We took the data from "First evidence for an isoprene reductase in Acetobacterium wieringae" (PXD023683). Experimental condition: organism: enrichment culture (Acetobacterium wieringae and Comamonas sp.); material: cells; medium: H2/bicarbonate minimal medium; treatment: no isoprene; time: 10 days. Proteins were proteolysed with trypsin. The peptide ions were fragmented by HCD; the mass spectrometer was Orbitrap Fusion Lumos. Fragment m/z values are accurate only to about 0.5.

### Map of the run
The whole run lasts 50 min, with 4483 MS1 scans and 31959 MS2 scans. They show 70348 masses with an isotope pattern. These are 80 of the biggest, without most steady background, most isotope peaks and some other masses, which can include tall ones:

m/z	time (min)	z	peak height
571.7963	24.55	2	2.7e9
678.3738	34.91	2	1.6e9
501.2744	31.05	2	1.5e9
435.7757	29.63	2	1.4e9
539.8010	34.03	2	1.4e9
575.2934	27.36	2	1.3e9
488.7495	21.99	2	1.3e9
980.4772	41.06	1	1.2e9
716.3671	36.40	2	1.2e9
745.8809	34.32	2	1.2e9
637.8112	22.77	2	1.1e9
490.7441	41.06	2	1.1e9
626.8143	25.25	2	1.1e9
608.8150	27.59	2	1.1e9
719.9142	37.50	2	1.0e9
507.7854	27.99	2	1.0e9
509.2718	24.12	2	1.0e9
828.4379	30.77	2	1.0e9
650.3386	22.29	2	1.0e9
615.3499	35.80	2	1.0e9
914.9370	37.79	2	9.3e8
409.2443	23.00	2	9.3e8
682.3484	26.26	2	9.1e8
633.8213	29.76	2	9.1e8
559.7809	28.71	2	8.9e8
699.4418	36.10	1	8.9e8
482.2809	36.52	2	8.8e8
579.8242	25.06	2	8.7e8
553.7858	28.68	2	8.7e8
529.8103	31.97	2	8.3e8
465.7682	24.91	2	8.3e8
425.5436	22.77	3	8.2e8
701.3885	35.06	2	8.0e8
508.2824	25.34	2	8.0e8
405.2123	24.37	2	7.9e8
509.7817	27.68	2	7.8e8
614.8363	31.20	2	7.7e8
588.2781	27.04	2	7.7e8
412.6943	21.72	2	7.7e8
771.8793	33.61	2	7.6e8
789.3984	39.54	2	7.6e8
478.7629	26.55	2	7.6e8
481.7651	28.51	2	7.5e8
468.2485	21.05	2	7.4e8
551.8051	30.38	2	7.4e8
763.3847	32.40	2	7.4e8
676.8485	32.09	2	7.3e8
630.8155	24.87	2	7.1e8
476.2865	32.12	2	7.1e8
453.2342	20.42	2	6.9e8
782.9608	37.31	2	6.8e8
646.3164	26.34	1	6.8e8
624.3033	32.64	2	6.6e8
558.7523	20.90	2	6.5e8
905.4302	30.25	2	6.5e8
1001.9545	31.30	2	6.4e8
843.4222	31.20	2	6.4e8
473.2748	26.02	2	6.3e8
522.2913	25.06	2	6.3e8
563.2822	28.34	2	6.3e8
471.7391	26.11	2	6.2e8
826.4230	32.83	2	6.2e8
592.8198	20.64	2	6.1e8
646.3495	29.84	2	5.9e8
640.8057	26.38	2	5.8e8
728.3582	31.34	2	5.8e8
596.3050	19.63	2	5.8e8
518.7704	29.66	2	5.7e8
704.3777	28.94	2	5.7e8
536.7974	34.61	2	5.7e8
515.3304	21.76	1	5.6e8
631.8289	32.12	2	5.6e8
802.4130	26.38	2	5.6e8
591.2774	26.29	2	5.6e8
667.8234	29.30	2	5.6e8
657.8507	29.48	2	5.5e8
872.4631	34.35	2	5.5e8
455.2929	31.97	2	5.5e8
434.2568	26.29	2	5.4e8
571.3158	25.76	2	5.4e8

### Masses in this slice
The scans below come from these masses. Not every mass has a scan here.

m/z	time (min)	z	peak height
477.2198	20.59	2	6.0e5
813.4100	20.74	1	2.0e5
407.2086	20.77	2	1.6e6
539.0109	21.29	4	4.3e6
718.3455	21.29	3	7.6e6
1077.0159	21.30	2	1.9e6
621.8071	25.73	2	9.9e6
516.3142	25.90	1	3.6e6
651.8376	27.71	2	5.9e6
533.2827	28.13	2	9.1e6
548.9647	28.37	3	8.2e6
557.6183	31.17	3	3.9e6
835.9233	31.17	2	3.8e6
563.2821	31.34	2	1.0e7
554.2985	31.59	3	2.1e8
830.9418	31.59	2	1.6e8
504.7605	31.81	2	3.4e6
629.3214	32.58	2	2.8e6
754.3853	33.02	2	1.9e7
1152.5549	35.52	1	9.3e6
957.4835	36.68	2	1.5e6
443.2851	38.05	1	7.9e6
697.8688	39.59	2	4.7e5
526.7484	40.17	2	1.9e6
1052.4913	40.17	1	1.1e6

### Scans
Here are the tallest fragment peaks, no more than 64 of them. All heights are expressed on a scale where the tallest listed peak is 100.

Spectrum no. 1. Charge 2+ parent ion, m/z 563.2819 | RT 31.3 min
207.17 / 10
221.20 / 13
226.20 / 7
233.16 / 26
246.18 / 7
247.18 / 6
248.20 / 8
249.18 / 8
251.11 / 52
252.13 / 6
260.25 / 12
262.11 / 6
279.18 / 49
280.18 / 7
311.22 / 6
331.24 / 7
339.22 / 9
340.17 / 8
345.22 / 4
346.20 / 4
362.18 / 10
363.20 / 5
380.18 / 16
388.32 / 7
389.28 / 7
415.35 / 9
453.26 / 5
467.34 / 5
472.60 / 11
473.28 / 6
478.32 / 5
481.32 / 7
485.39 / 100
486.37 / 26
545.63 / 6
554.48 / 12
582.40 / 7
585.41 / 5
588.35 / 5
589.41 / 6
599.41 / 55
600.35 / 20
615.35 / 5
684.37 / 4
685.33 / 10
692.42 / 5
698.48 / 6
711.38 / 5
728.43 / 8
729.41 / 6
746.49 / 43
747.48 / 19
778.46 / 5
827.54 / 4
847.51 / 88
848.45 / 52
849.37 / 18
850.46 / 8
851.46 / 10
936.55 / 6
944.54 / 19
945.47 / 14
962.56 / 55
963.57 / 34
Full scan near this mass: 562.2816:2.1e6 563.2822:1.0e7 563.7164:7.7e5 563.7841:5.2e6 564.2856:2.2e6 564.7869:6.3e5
ID: YDTFNPGALK
Chance of being right: 0.99
Lower-ranked matches: none in contention
Peaks accounted for:
251.11 → a2+
260.25 → y2+
279.18 → b2+
331.24 → y3+
362.18 → b3-H2O+
380.18 → b3+
388.32 → y4+
415.35 → y8-H2O++
467.34 → y5-H2O+
485.39 → y5+
486.37 → y5+ iso1
554.48 → prec-H2O++
582.40 → y6-NH3+
599.41 → y6+
600.35 → y6+ iso1
728.43 → y7-H2O+
746.49 → y7+
747.48 → y7+ iso1
778.46 → b7-NH3+
847.51 → y8+
848.45 → y8+ iso1
944.54 → y9-H2O+
945.47 → y9-H2O+ iso1
962.56 → y9+
963.57 → y9+ iso1

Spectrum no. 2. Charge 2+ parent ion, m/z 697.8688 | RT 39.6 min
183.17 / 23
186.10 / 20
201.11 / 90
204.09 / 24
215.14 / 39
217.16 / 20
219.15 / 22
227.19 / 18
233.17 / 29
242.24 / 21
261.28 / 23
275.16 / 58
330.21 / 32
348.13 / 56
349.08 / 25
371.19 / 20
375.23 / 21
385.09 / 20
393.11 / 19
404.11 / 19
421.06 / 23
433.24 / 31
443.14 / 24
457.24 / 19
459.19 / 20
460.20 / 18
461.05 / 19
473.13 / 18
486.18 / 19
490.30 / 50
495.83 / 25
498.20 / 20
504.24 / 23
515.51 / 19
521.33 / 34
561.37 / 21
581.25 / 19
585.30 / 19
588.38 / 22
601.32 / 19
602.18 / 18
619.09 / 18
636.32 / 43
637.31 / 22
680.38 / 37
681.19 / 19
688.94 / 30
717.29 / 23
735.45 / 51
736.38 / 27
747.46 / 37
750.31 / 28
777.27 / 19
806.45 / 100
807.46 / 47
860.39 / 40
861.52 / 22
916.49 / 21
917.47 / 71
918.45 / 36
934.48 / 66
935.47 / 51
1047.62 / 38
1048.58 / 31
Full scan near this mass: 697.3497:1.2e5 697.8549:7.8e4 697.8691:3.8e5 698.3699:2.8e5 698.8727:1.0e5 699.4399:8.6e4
ID: EAFLQAVDFVAGK
Chance of being right: 0.99
Lower-ranked matches: none in contention
Peaks accounted for:
183.17 → b2-H2O+
186.10 → y2-H2O+
201.11 → b2+
204.09 → y2+
275.16 → y3+
330.21 → b3-H2O+
348.13 → b3+
433.24 → a4+
443.14 → b4-H2O+
521.33 → y5+
561.37 → a5+
636.32 → y6+
637.31 → y6+ iso1
688.94 → prec-H2O++
735.45 → y7+
736.38 → y7+ iso1
806.45 → y8+
807.46 → y8+ iso1
916.49 → y9-H2O+
934.48 → y9+
1047.62 → y10+
1048.58 → y10+ iso1

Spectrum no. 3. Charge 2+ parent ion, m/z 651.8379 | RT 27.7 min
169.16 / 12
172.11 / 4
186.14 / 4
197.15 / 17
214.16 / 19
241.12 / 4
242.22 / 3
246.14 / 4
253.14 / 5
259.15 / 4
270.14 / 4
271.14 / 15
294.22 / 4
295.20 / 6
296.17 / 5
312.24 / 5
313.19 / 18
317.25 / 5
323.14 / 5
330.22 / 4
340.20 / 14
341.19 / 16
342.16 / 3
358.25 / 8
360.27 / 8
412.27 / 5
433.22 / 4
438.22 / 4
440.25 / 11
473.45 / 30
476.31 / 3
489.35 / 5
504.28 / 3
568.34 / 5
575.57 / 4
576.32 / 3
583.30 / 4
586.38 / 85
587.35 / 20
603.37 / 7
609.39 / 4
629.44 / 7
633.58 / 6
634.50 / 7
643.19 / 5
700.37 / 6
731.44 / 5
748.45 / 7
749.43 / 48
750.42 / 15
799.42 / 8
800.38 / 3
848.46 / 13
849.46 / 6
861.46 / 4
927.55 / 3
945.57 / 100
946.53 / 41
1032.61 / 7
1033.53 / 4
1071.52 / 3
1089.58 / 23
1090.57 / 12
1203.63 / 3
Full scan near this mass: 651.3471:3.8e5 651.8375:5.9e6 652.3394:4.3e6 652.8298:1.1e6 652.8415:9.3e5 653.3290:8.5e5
ID: VNGSPVYPGDAVK
Chance of being right: 0.99
Lower-ranked matches: none in contention
Peaks accounted for:
186.14 → a2+
197.15 → b2-NH3+
214.16 → b2+
246.14 → y2+
253.14 → b3-H2O+
271.14 → b3+
317.25 → y3+
330.22 → a4+
340.20 → b4-H2O+
341.19 → b4-NH3+
358.25 → b4+
438.22 → b5-NH3+
473.45 → y9++
489.35 → y5+
568.34 → y6-H2O+
586.38 → y6+
587.35 → y6+ iso1
700.37 → b7-NH3+
731.44 → y7-H2O+
749.43 → y7+
750.42 → y7+ iso1
848.46 → y8+
849.46 → y8+ iso1
927.55 → y9-H2O+
945.57 → y9+
946.53 → y9+ iso1
1032.61 → y10+
1033.53 → y10+ iso1
1071.52 → y11-H2O+
1089.58 → y11+
1090.57 → y11+ iso1
1203.63 → y12+

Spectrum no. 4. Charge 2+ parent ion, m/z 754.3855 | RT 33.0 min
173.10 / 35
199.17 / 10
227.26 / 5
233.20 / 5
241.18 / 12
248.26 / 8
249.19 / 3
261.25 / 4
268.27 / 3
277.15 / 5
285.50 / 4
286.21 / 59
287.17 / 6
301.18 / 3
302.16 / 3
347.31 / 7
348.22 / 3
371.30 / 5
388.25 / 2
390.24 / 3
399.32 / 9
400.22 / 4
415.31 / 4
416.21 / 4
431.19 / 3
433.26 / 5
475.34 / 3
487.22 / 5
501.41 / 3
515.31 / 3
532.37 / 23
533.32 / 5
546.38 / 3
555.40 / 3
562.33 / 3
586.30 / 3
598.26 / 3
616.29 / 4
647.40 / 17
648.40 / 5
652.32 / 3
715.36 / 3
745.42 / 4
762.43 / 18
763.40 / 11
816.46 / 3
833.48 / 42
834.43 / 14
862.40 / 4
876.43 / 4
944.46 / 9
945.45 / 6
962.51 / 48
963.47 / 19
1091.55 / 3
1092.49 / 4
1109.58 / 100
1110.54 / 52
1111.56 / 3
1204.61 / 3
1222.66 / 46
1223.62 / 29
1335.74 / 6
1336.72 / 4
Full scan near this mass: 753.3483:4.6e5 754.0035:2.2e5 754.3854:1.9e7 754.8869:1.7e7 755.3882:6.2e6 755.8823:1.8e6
ID: TAIIFEADDGQVTK
Chance of being right: 0.99
Lower-ranked matches: none in contention
Peaks accounted for:
173.10 → b2+
248.26 → y2+
268.27 → b3-H2O+
286.21 → b3+
347.31 → y3+
371.30 → a4+
399.32 → b4+
475.34 → y4+
515.31 → y5-NH3+
532.37 → y5+
533.32 → y5+ iso1
546.38 → b5+
555.40 → y10++
647.40 → y6+
648.40 → y6+ iso1
762.43 → y7+
763.40 → y7+ iso1
816.46 → y8-NH3+
833.48 → y8+
834.43 → y8+ iso1
944.46 → y9-H2O+
962.51 → y9+
963.47 → y9+ iso1
1091.55 → y10-H2O+
1092.49 → y10-NH3+
1109.58 → y10+
1110.54 → y10+ iso1
1204.61 → y11-H2O+
1222.66 → y11+
1223.62 → y11+ iso1
1335.74 → y12+
1336.72 → y12+ iso1

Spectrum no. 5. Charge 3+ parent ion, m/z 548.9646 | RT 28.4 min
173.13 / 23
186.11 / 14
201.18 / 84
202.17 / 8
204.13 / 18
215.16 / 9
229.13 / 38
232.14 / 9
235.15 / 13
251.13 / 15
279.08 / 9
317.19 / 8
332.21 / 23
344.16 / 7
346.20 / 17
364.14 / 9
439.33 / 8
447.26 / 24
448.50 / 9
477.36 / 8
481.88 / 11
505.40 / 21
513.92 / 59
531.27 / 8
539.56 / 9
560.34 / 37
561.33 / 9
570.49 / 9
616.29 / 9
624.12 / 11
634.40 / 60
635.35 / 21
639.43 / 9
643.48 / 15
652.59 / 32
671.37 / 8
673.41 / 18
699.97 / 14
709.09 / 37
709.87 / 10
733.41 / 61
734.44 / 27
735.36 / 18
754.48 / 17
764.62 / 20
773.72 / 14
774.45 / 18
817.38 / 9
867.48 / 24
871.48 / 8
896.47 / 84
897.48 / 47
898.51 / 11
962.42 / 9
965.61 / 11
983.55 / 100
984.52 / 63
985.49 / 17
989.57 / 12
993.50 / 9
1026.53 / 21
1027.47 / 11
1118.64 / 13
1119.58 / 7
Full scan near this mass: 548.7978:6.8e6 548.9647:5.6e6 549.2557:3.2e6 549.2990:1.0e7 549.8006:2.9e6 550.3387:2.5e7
ID: VEIGKENTTIIDGAGK
Chance of being right: 0.99
Lower-ranked matches: none in contention
Peaks accounted for:
186.11 → y2-H2O+
201.18 → a2+
204.13 → y2+
229.13 → b2+
332.21 → y4+
447.26 → y5+
560.34 → y6+
561.33 → y6+ iso1
624.12 → y12++
643.48 → y13-H2O++
652.59 → y13++
673.41 → y7+
709.09 → y14++
773.72 → y15++
774.45 → y8+
871.48 → b8+
989.57 → y10+
1118.64 → y11+
1119.58 → y11+ iso1

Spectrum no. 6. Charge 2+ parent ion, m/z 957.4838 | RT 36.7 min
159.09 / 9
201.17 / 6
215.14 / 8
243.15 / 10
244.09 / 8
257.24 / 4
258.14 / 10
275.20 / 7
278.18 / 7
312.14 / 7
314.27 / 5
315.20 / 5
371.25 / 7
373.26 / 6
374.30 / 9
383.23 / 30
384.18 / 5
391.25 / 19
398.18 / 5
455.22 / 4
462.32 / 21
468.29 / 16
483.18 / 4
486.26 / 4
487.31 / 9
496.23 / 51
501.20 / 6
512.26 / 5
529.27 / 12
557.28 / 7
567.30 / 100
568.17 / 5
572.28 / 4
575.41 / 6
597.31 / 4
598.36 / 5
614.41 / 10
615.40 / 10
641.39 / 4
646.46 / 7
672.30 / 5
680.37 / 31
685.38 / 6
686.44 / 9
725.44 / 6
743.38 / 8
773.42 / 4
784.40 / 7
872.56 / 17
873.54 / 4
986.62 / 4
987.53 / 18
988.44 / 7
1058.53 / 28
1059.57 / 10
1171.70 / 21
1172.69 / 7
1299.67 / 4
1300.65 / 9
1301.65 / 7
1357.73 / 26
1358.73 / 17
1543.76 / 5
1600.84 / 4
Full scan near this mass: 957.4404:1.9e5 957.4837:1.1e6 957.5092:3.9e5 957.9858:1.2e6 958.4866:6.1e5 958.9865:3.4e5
ID: LEAGWGELADGEAQLVQK
Chance of being right: 0.99
Lower-ranked matches: none in contention
Peaks accounted for:
159.09 → imm W
215.14 → a2+
243.15 → b2+
257.24 → y2-H2O+
258.14 → y2-NH3+
275.20 → y2+
314.27 → b3+
371.25 → b4+
374.30 → y3+
487.31 → y4+
529.27 → a5+
557.28 → b5+
598.36 → y5-NH3+
614.41 → b6+
615.40 → y5+
686.44 → y6+
725.44 → b7-H2O+
743.38 → b7+
872.56 → y8+
873.54 → y8+ iso1
987.53 → y9+
988.44 → y9+ iso1
1058.53 → y10+
1059.57 → y10+ iso1
1171.70 → y11+
1172.69 → y11+ iso1
1299.67 → b13+
1300.65 → y12+
1301.65 → y12+ iso1
1357.73 → y13+
1358.73 → y13+ iso1
1543.76 → y14+
1600.84 → y15+

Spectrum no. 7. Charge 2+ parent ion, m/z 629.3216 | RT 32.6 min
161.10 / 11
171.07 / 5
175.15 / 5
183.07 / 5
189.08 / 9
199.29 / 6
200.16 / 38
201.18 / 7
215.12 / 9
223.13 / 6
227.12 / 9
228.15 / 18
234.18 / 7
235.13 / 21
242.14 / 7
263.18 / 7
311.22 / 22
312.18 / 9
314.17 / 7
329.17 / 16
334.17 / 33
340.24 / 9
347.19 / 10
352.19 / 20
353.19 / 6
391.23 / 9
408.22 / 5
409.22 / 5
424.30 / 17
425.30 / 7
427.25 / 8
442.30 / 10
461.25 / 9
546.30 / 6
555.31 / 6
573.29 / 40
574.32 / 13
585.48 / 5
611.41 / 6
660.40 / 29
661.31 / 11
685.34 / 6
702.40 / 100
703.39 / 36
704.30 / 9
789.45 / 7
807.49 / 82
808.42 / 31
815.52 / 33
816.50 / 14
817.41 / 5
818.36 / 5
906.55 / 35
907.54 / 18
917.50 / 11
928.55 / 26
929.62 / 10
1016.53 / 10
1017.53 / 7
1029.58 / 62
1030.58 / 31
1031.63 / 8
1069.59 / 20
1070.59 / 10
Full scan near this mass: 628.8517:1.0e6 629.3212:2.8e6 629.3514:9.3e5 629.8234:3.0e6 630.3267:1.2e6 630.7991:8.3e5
ID: TSYVFSPEISK
Chance of being right: 0.99
Lower-ranked matches: none in contention
Peaks accounted for:
161.10 → a2+
171.07 → b2-H2O+
189.08 → b2+
234.18 → y2+
329.17 → y3-H2O+
334.17 → b3-H2O+
347.19 → y3+
352.19 → b3+
353.19 → b3+ iso1
555.31 → y5-H2O+
573.29 → y5+
574.32 → y5+ iso1
660.40 → y6+
661.31 → y6+ iso1
685.34 → b6+
789.45 → y7-H2O+
807.49 → y7+
808.42 → y7+ iso1
906.55 → y8+
907.54 → y8+ iso1
1069.59 → y9+
1070.59 → y9+ iso1

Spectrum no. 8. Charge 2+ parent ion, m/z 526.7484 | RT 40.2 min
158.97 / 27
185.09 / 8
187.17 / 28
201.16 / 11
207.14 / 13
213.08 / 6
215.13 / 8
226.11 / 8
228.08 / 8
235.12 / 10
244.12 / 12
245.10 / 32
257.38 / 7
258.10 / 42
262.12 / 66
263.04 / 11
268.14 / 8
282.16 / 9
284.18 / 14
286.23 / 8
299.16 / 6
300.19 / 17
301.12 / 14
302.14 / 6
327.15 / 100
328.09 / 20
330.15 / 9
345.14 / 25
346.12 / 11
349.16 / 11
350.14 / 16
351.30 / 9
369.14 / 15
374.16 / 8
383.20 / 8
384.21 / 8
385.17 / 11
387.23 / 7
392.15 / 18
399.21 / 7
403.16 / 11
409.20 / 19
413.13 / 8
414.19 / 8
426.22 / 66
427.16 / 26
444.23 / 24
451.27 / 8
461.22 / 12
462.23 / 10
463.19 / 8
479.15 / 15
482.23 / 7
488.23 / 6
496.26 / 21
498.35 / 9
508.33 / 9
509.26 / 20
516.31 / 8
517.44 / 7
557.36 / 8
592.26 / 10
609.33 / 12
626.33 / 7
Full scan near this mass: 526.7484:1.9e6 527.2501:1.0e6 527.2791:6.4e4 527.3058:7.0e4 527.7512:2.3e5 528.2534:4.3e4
ID: [Carbamyl]-DVSVISFNE
Chance of being right: 0.90
Lower-ranked matches: none in contention
Peaks accounted for:
158.97 → b1+
244.12 → y2-H2O+
245.10 → y2-NH3+
258.10 → b2+
262.12 → y2+
327.15 → b3-H2O+
345.14 → b3+
392.15 → y3-NH3+
409.20 → y3+
426.22 → b4-H2O+
427.16 → b4-H2O+ iso1
444.23 → b4+
479.15 → y4-NH3+
496.26 → y4+
557.36 → b5+
592.26 → y5-NH3+
609.33 → y5+
626.33 → b6-H2O+

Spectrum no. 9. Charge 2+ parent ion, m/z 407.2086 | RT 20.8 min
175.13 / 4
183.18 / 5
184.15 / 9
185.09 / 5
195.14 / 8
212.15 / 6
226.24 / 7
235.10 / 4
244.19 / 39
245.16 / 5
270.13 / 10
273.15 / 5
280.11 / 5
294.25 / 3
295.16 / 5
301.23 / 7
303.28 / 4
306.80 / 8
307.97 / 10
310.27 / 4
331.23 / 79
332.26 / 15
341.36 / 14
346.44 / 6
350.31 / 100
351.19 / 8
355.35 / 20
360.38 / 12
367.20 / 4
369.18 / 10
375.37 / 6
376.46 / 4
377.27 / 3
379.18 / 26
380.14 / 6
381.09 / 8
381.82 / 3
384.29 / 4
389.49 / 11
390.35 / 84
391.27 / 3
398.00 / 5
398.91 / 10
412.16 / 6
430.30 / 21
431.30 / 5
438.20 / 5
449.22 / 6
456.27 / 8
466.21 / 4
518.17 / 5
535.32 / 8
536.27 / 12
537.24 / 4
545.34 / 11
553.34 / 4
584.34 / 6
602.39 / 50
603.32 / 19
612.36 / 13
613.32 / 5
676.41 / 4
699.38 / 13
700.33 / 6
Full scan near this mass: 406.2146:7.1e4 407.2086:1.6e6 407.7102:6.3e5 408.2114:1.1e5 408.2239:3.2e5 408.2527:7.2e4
ID: NPGDVSPK
Chance of being right: 0.99
Lower-ranked matches: none in contention
Peaks accounted for:
184.15 → a2+
195.14 → b2-NH3+
212.15 → b2+
244.19 → y2+
331.23 → y3+
341.36 → y7-H2O++
350.31 → y7++
367.20 → b4-NH3+
384.29 → b4+
430.30 → y4+
431.30 → y4+ iso1
466.21 → b5-NH3+
545.34 → y5+
553.34 → b6-NH3+
584.34 → y6-H2O+
602.39 → y6+
603.32 → y6+ iso1
699.38 → y7+
700.33 → y7+ iso1

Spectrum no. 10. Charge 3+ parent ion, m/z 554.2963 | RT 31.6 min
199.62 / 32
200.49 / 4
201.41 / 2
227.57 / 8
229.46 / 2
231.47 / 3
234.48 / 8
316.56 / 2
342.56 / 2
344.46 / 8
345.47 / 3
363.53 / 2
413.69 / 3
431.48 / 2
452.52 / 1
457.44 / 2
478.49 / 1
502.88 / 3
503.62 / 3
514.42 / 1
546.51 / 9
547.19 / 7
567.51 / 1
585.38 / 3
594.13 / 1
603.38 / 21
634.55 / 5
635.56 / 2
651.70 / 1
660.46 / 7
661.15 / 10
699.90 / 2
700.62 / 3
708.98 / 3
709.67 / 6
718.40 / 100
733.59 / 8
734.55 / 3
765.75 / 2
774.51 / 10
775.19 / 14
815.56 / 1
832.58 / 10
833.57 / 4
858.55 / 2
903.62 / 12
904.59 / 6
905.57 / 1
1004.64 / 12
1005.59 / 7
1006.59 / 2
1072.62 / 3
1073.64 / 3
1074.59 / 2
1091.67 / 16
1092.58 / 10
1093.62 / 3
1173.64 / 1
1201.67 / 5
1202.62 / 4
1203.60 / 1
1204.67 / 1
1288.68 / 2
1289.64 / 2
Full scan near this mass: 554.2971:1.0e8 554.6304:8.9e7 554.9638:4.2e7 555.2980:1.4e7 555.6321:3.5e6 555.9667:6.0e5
ID: LIDDLSTAVVRDESK
Chance of being right: 0.99
Lower-ranked matches: none in contention
Peaks accounted for:
199.62 → a2+
227.57 → b2+
234.48 → y2+
502.88 → y9++
546.51 → y10++
634.55 → y5+
635.56 → y5+ iso1
660.46 → y12++
708.98 → y13-H2O++
733.59 → y6+
734.55 → y6+ iso1
774.51 → y14++
832.58 → y7+
833.57 → y7+ iso1
903.62 → y8+
904.59 → y8+ iso1
1004.64 → y9+
1005.59 → y9+ iso1
1073.64 → y10-H2O+
1074.59 → y10-H2O+ iso1
1091.67 → y10+
1092.58 → y10+ iso1

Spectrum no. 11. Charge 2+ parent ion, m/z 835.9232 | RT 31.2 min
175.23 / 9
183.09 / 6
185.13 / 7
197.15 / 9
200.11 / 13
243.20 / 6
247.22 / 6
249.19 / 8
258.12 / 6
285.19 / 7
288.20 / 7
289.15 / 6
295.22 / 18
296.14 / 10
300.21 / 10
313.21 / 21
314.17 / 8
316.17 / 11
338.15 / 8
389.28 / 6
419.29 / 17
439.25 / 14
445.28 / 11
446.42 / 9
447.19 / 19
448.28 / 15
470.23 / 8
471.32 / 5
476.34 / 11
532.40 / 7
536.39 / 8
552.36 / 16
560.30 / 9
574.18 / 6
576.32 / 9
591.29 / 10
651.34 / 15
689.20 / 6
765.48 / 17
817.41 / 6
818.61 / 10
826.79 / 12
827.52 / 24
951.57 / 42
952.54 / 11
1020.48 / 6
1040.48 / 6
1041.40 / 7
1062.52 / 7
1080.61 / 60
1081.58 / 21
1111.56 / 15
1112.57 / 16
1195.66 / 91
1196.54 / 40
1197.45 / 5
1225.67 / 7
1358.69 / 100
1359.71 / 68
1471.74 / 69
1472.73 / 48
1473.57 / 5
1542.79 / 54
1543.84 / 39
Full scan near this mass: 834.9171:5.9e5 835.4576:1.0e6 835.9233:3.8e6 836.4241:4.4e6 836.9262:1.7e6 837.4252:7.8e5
ID: KALYDEDANVLTYR
Chance of being right: 0.99
Lower-ranked matches: none in contention
Peaks accounted for:
175.23 → y1+
183.09 → b2-NH3+
200.11 → b2+
285.19 → a3+
295.22 → b3-H2O+
313.21 → b3+
338.15 → y2+
439.25 → y3+
476.34 → b4+
552.36 → y4+
560.30 → b10++
591.29 → b5+
651.34 → y5+
765.48 → y6+
817.41 → b7-H2O+
826.79 → prec-H2O++
951.57 → y8+
952.54 → y8+ iso1
1020.48 → b9+
1062.52 → y9-H2O+
1080.61 → y9+
1081.58 → y9+ iso1
1195.66 → y10+
1196.54 → y10+ iso1
1358.69 → y11+
1359.71 → y11+ iso1
1471.74 → y12+
1472.73 → y12+ iso1
1542.79 → y13+
1543.84 → y13+ iso1

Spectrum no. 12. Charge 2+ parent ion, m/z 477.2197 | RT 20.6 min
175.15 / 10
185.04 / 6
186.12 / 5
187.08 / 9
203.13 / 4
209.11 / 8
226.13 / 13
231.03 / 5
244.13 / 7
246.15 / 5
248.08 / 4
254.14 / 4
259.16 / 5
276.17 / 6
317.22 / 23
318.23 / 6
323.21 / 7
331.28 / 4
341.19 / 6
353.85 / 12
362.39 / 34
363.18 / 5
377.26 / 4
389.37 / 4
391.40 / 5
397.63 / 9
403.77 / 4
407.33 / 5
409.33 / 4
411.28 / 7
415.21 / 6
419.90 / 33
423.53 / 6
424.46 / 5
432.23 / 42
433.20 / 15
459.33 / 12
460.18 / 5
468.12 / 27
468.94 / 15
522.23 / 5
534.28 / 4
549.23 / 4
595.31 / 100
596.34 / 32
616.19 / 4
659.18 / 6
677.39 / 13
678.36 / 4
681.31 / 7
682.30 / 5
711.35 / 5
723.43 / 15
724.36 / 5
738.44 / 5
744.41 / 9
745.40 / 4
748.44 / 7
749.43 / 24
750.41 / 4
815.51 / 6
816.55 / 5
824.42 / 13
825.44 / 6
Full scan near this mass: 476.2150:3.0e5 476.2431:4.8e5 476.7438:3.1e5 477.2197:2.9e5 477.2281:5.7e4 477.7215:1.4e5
ID: DDKYDAAR
Chance of being right: 0.99
Lower-ranked matches: none in contention
Peaks accounted for:
175.15 → y1+
203.13 → a2+
231.03 → b2+
246.15 → y2+
317.22 → y3+
341.19 → b3-H2O+
362.39 → y6++
415.21 → y4-NH3+
419.90 → y7++
432.23 → y4+
433.20 → y4+ iso1
468.12 → prec-H2O++
522.23 → b4+
595.31 → y5+
596.34 → y5+ iso1
723.43 → y6+
724.36 → y6+ iso1

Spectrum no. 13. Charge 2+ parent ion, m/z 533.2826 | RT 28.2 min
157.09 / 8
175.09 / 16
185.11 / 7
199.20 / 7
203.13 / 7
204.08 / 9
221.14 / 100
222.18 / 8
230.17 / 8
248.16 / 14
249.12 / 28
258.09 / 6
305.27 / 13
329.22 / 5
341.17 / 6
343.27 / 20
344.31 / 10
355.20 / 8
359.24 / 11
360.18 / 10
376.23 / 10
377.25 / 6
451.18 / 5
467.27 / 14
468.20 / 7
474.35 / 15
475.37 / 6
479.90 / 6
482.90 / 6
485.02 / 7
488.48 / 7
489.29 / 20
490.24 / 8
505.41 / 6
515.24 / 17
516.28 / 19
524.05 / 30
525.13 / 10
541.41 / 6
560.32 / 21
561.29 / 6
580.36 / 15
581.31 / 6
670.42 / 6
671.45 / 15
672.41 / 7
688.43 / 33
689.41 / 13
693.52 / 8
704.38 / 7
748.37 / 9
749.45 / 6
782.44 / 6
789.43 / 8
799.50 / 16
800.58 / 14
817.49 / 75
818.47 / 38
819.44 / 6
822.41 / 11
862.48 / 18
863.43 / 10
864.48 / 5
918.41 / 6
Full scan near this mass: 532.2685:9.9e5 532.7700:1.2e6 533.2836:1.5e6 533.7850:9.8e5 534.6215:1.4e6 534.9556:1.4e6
ID: TFEQALQTK
Chance of being right: 0.99
Lower-ranked matches: none in contention
Peaks accounted for:
221.14 → a2+
230.17 → y2-H2O+
248.16 → y2+
249.12 → b2+
359.24 → y3-NH3+
376.23 → y3+
482.90 → y8++
489.29 → y4+
490.24 → y4+ iso1
560.32 → y5+
561.29 → y5+ iso1
670.42 → y6-H2O+
688.43 → y6+
689.41 → y6+ iso1
817.49 → y7+

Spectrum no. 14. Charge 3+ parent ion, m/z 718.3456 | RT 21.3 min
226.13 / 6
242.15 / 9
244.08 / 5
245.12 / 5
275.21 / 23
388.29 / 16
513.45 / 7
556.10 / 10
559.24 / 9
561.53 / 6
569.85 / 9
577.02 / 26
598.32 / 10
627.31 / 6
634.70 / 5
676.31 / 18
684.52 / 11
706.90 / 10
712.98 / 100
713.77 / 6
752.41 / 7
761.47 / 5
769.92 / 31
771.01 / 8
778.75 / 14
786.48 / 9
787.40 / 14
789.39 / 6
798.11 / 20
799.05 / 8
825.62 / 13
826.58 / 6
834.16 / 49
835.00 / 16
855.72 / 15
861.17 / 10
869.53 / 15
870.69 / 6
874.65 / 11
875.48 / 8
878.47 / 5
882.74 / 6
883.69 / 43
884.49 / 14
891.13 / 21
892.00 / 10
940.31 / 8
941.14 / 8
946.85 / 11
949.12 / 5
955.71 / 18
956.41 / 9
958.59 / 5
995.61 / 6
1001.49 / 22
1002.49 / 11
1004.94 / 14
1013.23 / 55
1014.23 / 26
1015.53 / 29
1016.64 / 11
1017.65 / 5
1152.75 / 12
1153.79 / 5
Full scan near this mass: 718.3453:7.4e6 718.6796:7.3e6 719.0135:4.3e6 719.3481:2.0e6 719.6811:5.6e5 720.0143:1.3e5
ID: KDEADGGNVDHGGDGNQVIKK
Chance of being right: 0.99
Lower-ranked matches: none in contention
Peaks accounted for:
226.13 → b2-H2O+
244.08 → b2+
275.21 → y2+
388.29 → y3+
559.24 → b5+
569.85 → b11++
577.02 → y11++
598.32 → b12++ or b6-H2O+
712.98 → b15++
786.48 → y7+
787.40 → b8+
798.11 → y16++
834.16 → b17++
855.72 → y17++
874.65 → b18-H2O++
883.69 → b18++
891.13 → y18++
955.71 → y19++
958.59 → y9+
1001.49 → b10+
1002.49 → b10+ iso1
1013.23 → y20++
1015.53 → y10+
1016.64 → y10+ iso1
1152.75 → y11+
1153.79 → y11+ iso1

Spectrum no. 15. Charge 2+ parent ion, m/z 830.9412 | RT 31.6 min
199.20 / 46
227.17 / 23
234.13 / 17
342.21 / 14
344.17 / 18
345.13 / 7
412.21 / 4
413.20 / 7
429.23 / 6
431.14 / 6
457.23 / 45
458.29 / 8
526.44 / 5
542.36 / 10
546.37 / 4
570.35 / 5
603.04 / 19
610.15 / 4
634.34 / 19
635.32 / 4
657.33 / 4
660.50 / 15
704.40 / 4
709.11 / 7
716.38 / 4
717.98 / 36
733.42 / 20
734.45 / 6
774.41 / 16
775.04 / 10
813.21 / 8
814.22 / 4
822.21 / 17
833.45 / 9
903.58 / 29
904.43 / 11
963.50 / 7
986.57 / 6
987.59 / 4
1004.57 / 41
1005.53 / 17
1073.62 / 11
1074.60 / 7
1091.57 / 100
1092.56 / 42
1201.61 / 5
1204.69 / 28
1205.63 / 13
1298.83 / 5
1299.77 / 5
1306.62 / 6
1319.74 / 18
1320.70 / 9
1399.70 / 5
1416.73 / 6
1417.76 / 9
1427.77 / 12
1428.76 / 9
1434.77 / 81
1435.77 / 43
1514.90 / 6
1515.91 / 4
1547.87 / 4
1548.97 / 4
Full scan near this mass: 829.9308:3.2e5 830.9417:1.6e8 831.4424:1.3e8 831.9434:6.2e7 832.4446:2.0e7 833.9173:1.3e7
The same neutral mass as scan 10, at another charge and at about the same time. Recurring here: that scan's y5+, y6+, y8+, y9+, y10+, y10++, y12++ and y14++.
ID: LIDDLSTAVVRDESK
Chance of being right: 0.99
Lower-ranked matches: none in contention
Peaks accounted for:
199.20 → a2+
227.17 → b2+
234.13 → y2+
342.21 → b3+
429.23 → a4+
457.23 → b4+
458.29 → b4+ iso1
542.36 → a5+
546.37 → y10++
570.35 → b5+
603.04 → y11++
634.34 → y5+
635.32 → y5+ iso1
657.33 → b6+
660.50 → y12++
716.38 → y6-NH3+
717.98 → y13++
733.42 → y6+
734.45 → y6+ iso1
774.41 → y14++
822.21 → prec-H2O++
903.58 → y8+
904.43 → y8+ iso1
986.57 → y9-H2O+
1004.57 → y9+
1005.53 → y9+ iso1
1073.62 → y10-H2O+
1091.57 → y10+
1092.56 → y10+ iso1
1204.69 → y11+
1205.63 → y11+ iso1
1298.83 → b12+
1319.74 → y12+
1320.70 → y12+ iso1
1399.70 → a13+
1416.73 → y13-H2O+
1417.76 → y13-NH3+
1427.77 → b13+
1428.76 → b13+ iso1
1434.77 → y13+
1435.77 → y13+ iso1
1514.90 → b14+
1515.91 → b14+ iso1
1547.87 → y14+
1548.97 → y14+ iso1

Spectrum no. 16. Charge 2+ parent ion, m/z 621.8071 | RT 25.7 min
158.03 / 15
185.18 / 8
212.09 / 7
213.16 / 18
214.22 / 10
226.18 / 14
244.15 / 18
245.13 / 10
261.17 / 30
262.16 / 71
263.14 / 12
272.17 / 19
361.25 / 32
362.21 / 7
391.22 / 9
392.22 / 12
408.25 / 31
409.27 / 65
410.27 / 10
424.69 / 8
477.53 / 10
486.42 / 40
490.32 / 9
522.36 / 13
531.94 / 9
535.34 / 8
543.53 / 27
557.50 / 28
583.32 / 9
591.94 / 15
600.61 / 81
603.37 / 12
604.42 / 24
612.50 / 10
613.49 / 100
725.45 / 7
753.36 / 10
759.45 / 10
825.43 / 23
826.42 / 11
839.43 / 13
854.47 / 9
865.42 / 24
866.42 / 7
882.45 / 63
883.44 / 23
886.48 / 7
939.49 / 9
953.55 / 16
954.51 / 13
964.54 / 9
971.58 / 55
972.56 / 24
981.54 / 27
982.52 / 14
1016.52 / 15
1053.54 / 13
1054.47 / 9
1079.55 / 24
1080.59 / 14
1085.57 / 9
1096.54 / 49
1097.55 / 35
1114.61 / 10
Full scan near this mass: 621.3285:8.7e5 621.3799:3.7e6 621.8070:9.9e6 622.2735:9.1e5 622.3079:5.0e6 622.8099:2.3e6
ID: [Carbamyl]-NNPDRLEVDK
Chance of being right: 0.90
Lower-ranked matches: none in contention
Peaks accounted for:
158.03 → b1+
244.15 → a2+ or y2-H2O+
262.16 → y2+
272.17 → b2+
361.25 → y3+
362.21 → y3+ iso1
486.42 → y8++
490.32 → y4+
543.53 → y9++
603.37 → y5+
725.45 → a6+
753.36 → b6+
759.45 → y6+
854.47 → a7+
865.42 → b7-NH3+
866.42 → b7-NH3+ iso1
882.45 → b7+
883.44 → b7+ iso1
953.55 → y8-H2O+ or a8+
964.54 → b8-NH3+
971.58 → y8+
972.56 → y8+ iso1
981.54 → b8+
982.52 → b8+ iso1
1079.55 → b9-NH3+
1080.59 → b9-NH3+ iso1
1085.57 → y9+
1096.54 → b9+
1097.55 → b9+ iso1

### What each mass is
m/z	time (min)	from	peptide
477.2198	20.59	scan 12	DDKYDAAR
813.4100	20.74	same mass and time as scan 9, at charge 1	NPGDVSPK
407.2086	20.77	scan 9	NPGDVSPK
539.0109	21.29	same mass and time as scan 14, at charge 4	KDEADGGNVDHGGDGNQVIKK
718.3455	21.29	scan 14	KDEADGGNVDHGGDGNQVIKK
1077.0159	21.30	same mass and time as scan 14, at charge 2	KDEADGGNVDHGGDGNQVIKK
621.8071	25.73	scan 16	[Carbamyl]-NNPDRLEVDK
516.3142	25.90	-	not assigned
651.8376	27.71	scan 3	VNGSPVYPGDAVK
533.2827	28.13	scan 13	TFEQALQTK
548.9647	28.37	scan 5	VEIGKENTTIIDGAGK
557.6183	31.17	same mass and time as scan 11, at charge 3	KALYDEDANVLTYR
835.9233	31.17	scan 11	KALYDEDANVLTYR
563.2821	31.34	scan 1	YDTFNPGALK
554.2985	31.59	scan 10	LIDDLSTAVVRDESK
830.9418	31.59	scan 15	LIDDLSTAVVRDESK
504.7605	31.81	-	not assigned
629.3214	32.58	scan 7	TSYVFSPEISK
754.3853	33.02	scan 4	TAIIFEADDGQVTK
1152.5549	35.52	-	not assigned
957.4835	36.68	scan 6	LEAGWGELADGEAQLVQK
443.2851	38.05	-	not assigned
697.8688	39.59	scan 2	EAFLQAVDFVAGK
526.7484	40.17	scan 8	[Carbamyl]-DVSVISFNE
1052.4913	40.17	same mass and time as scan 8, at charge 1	[Carbamyl]-DVSVISFNE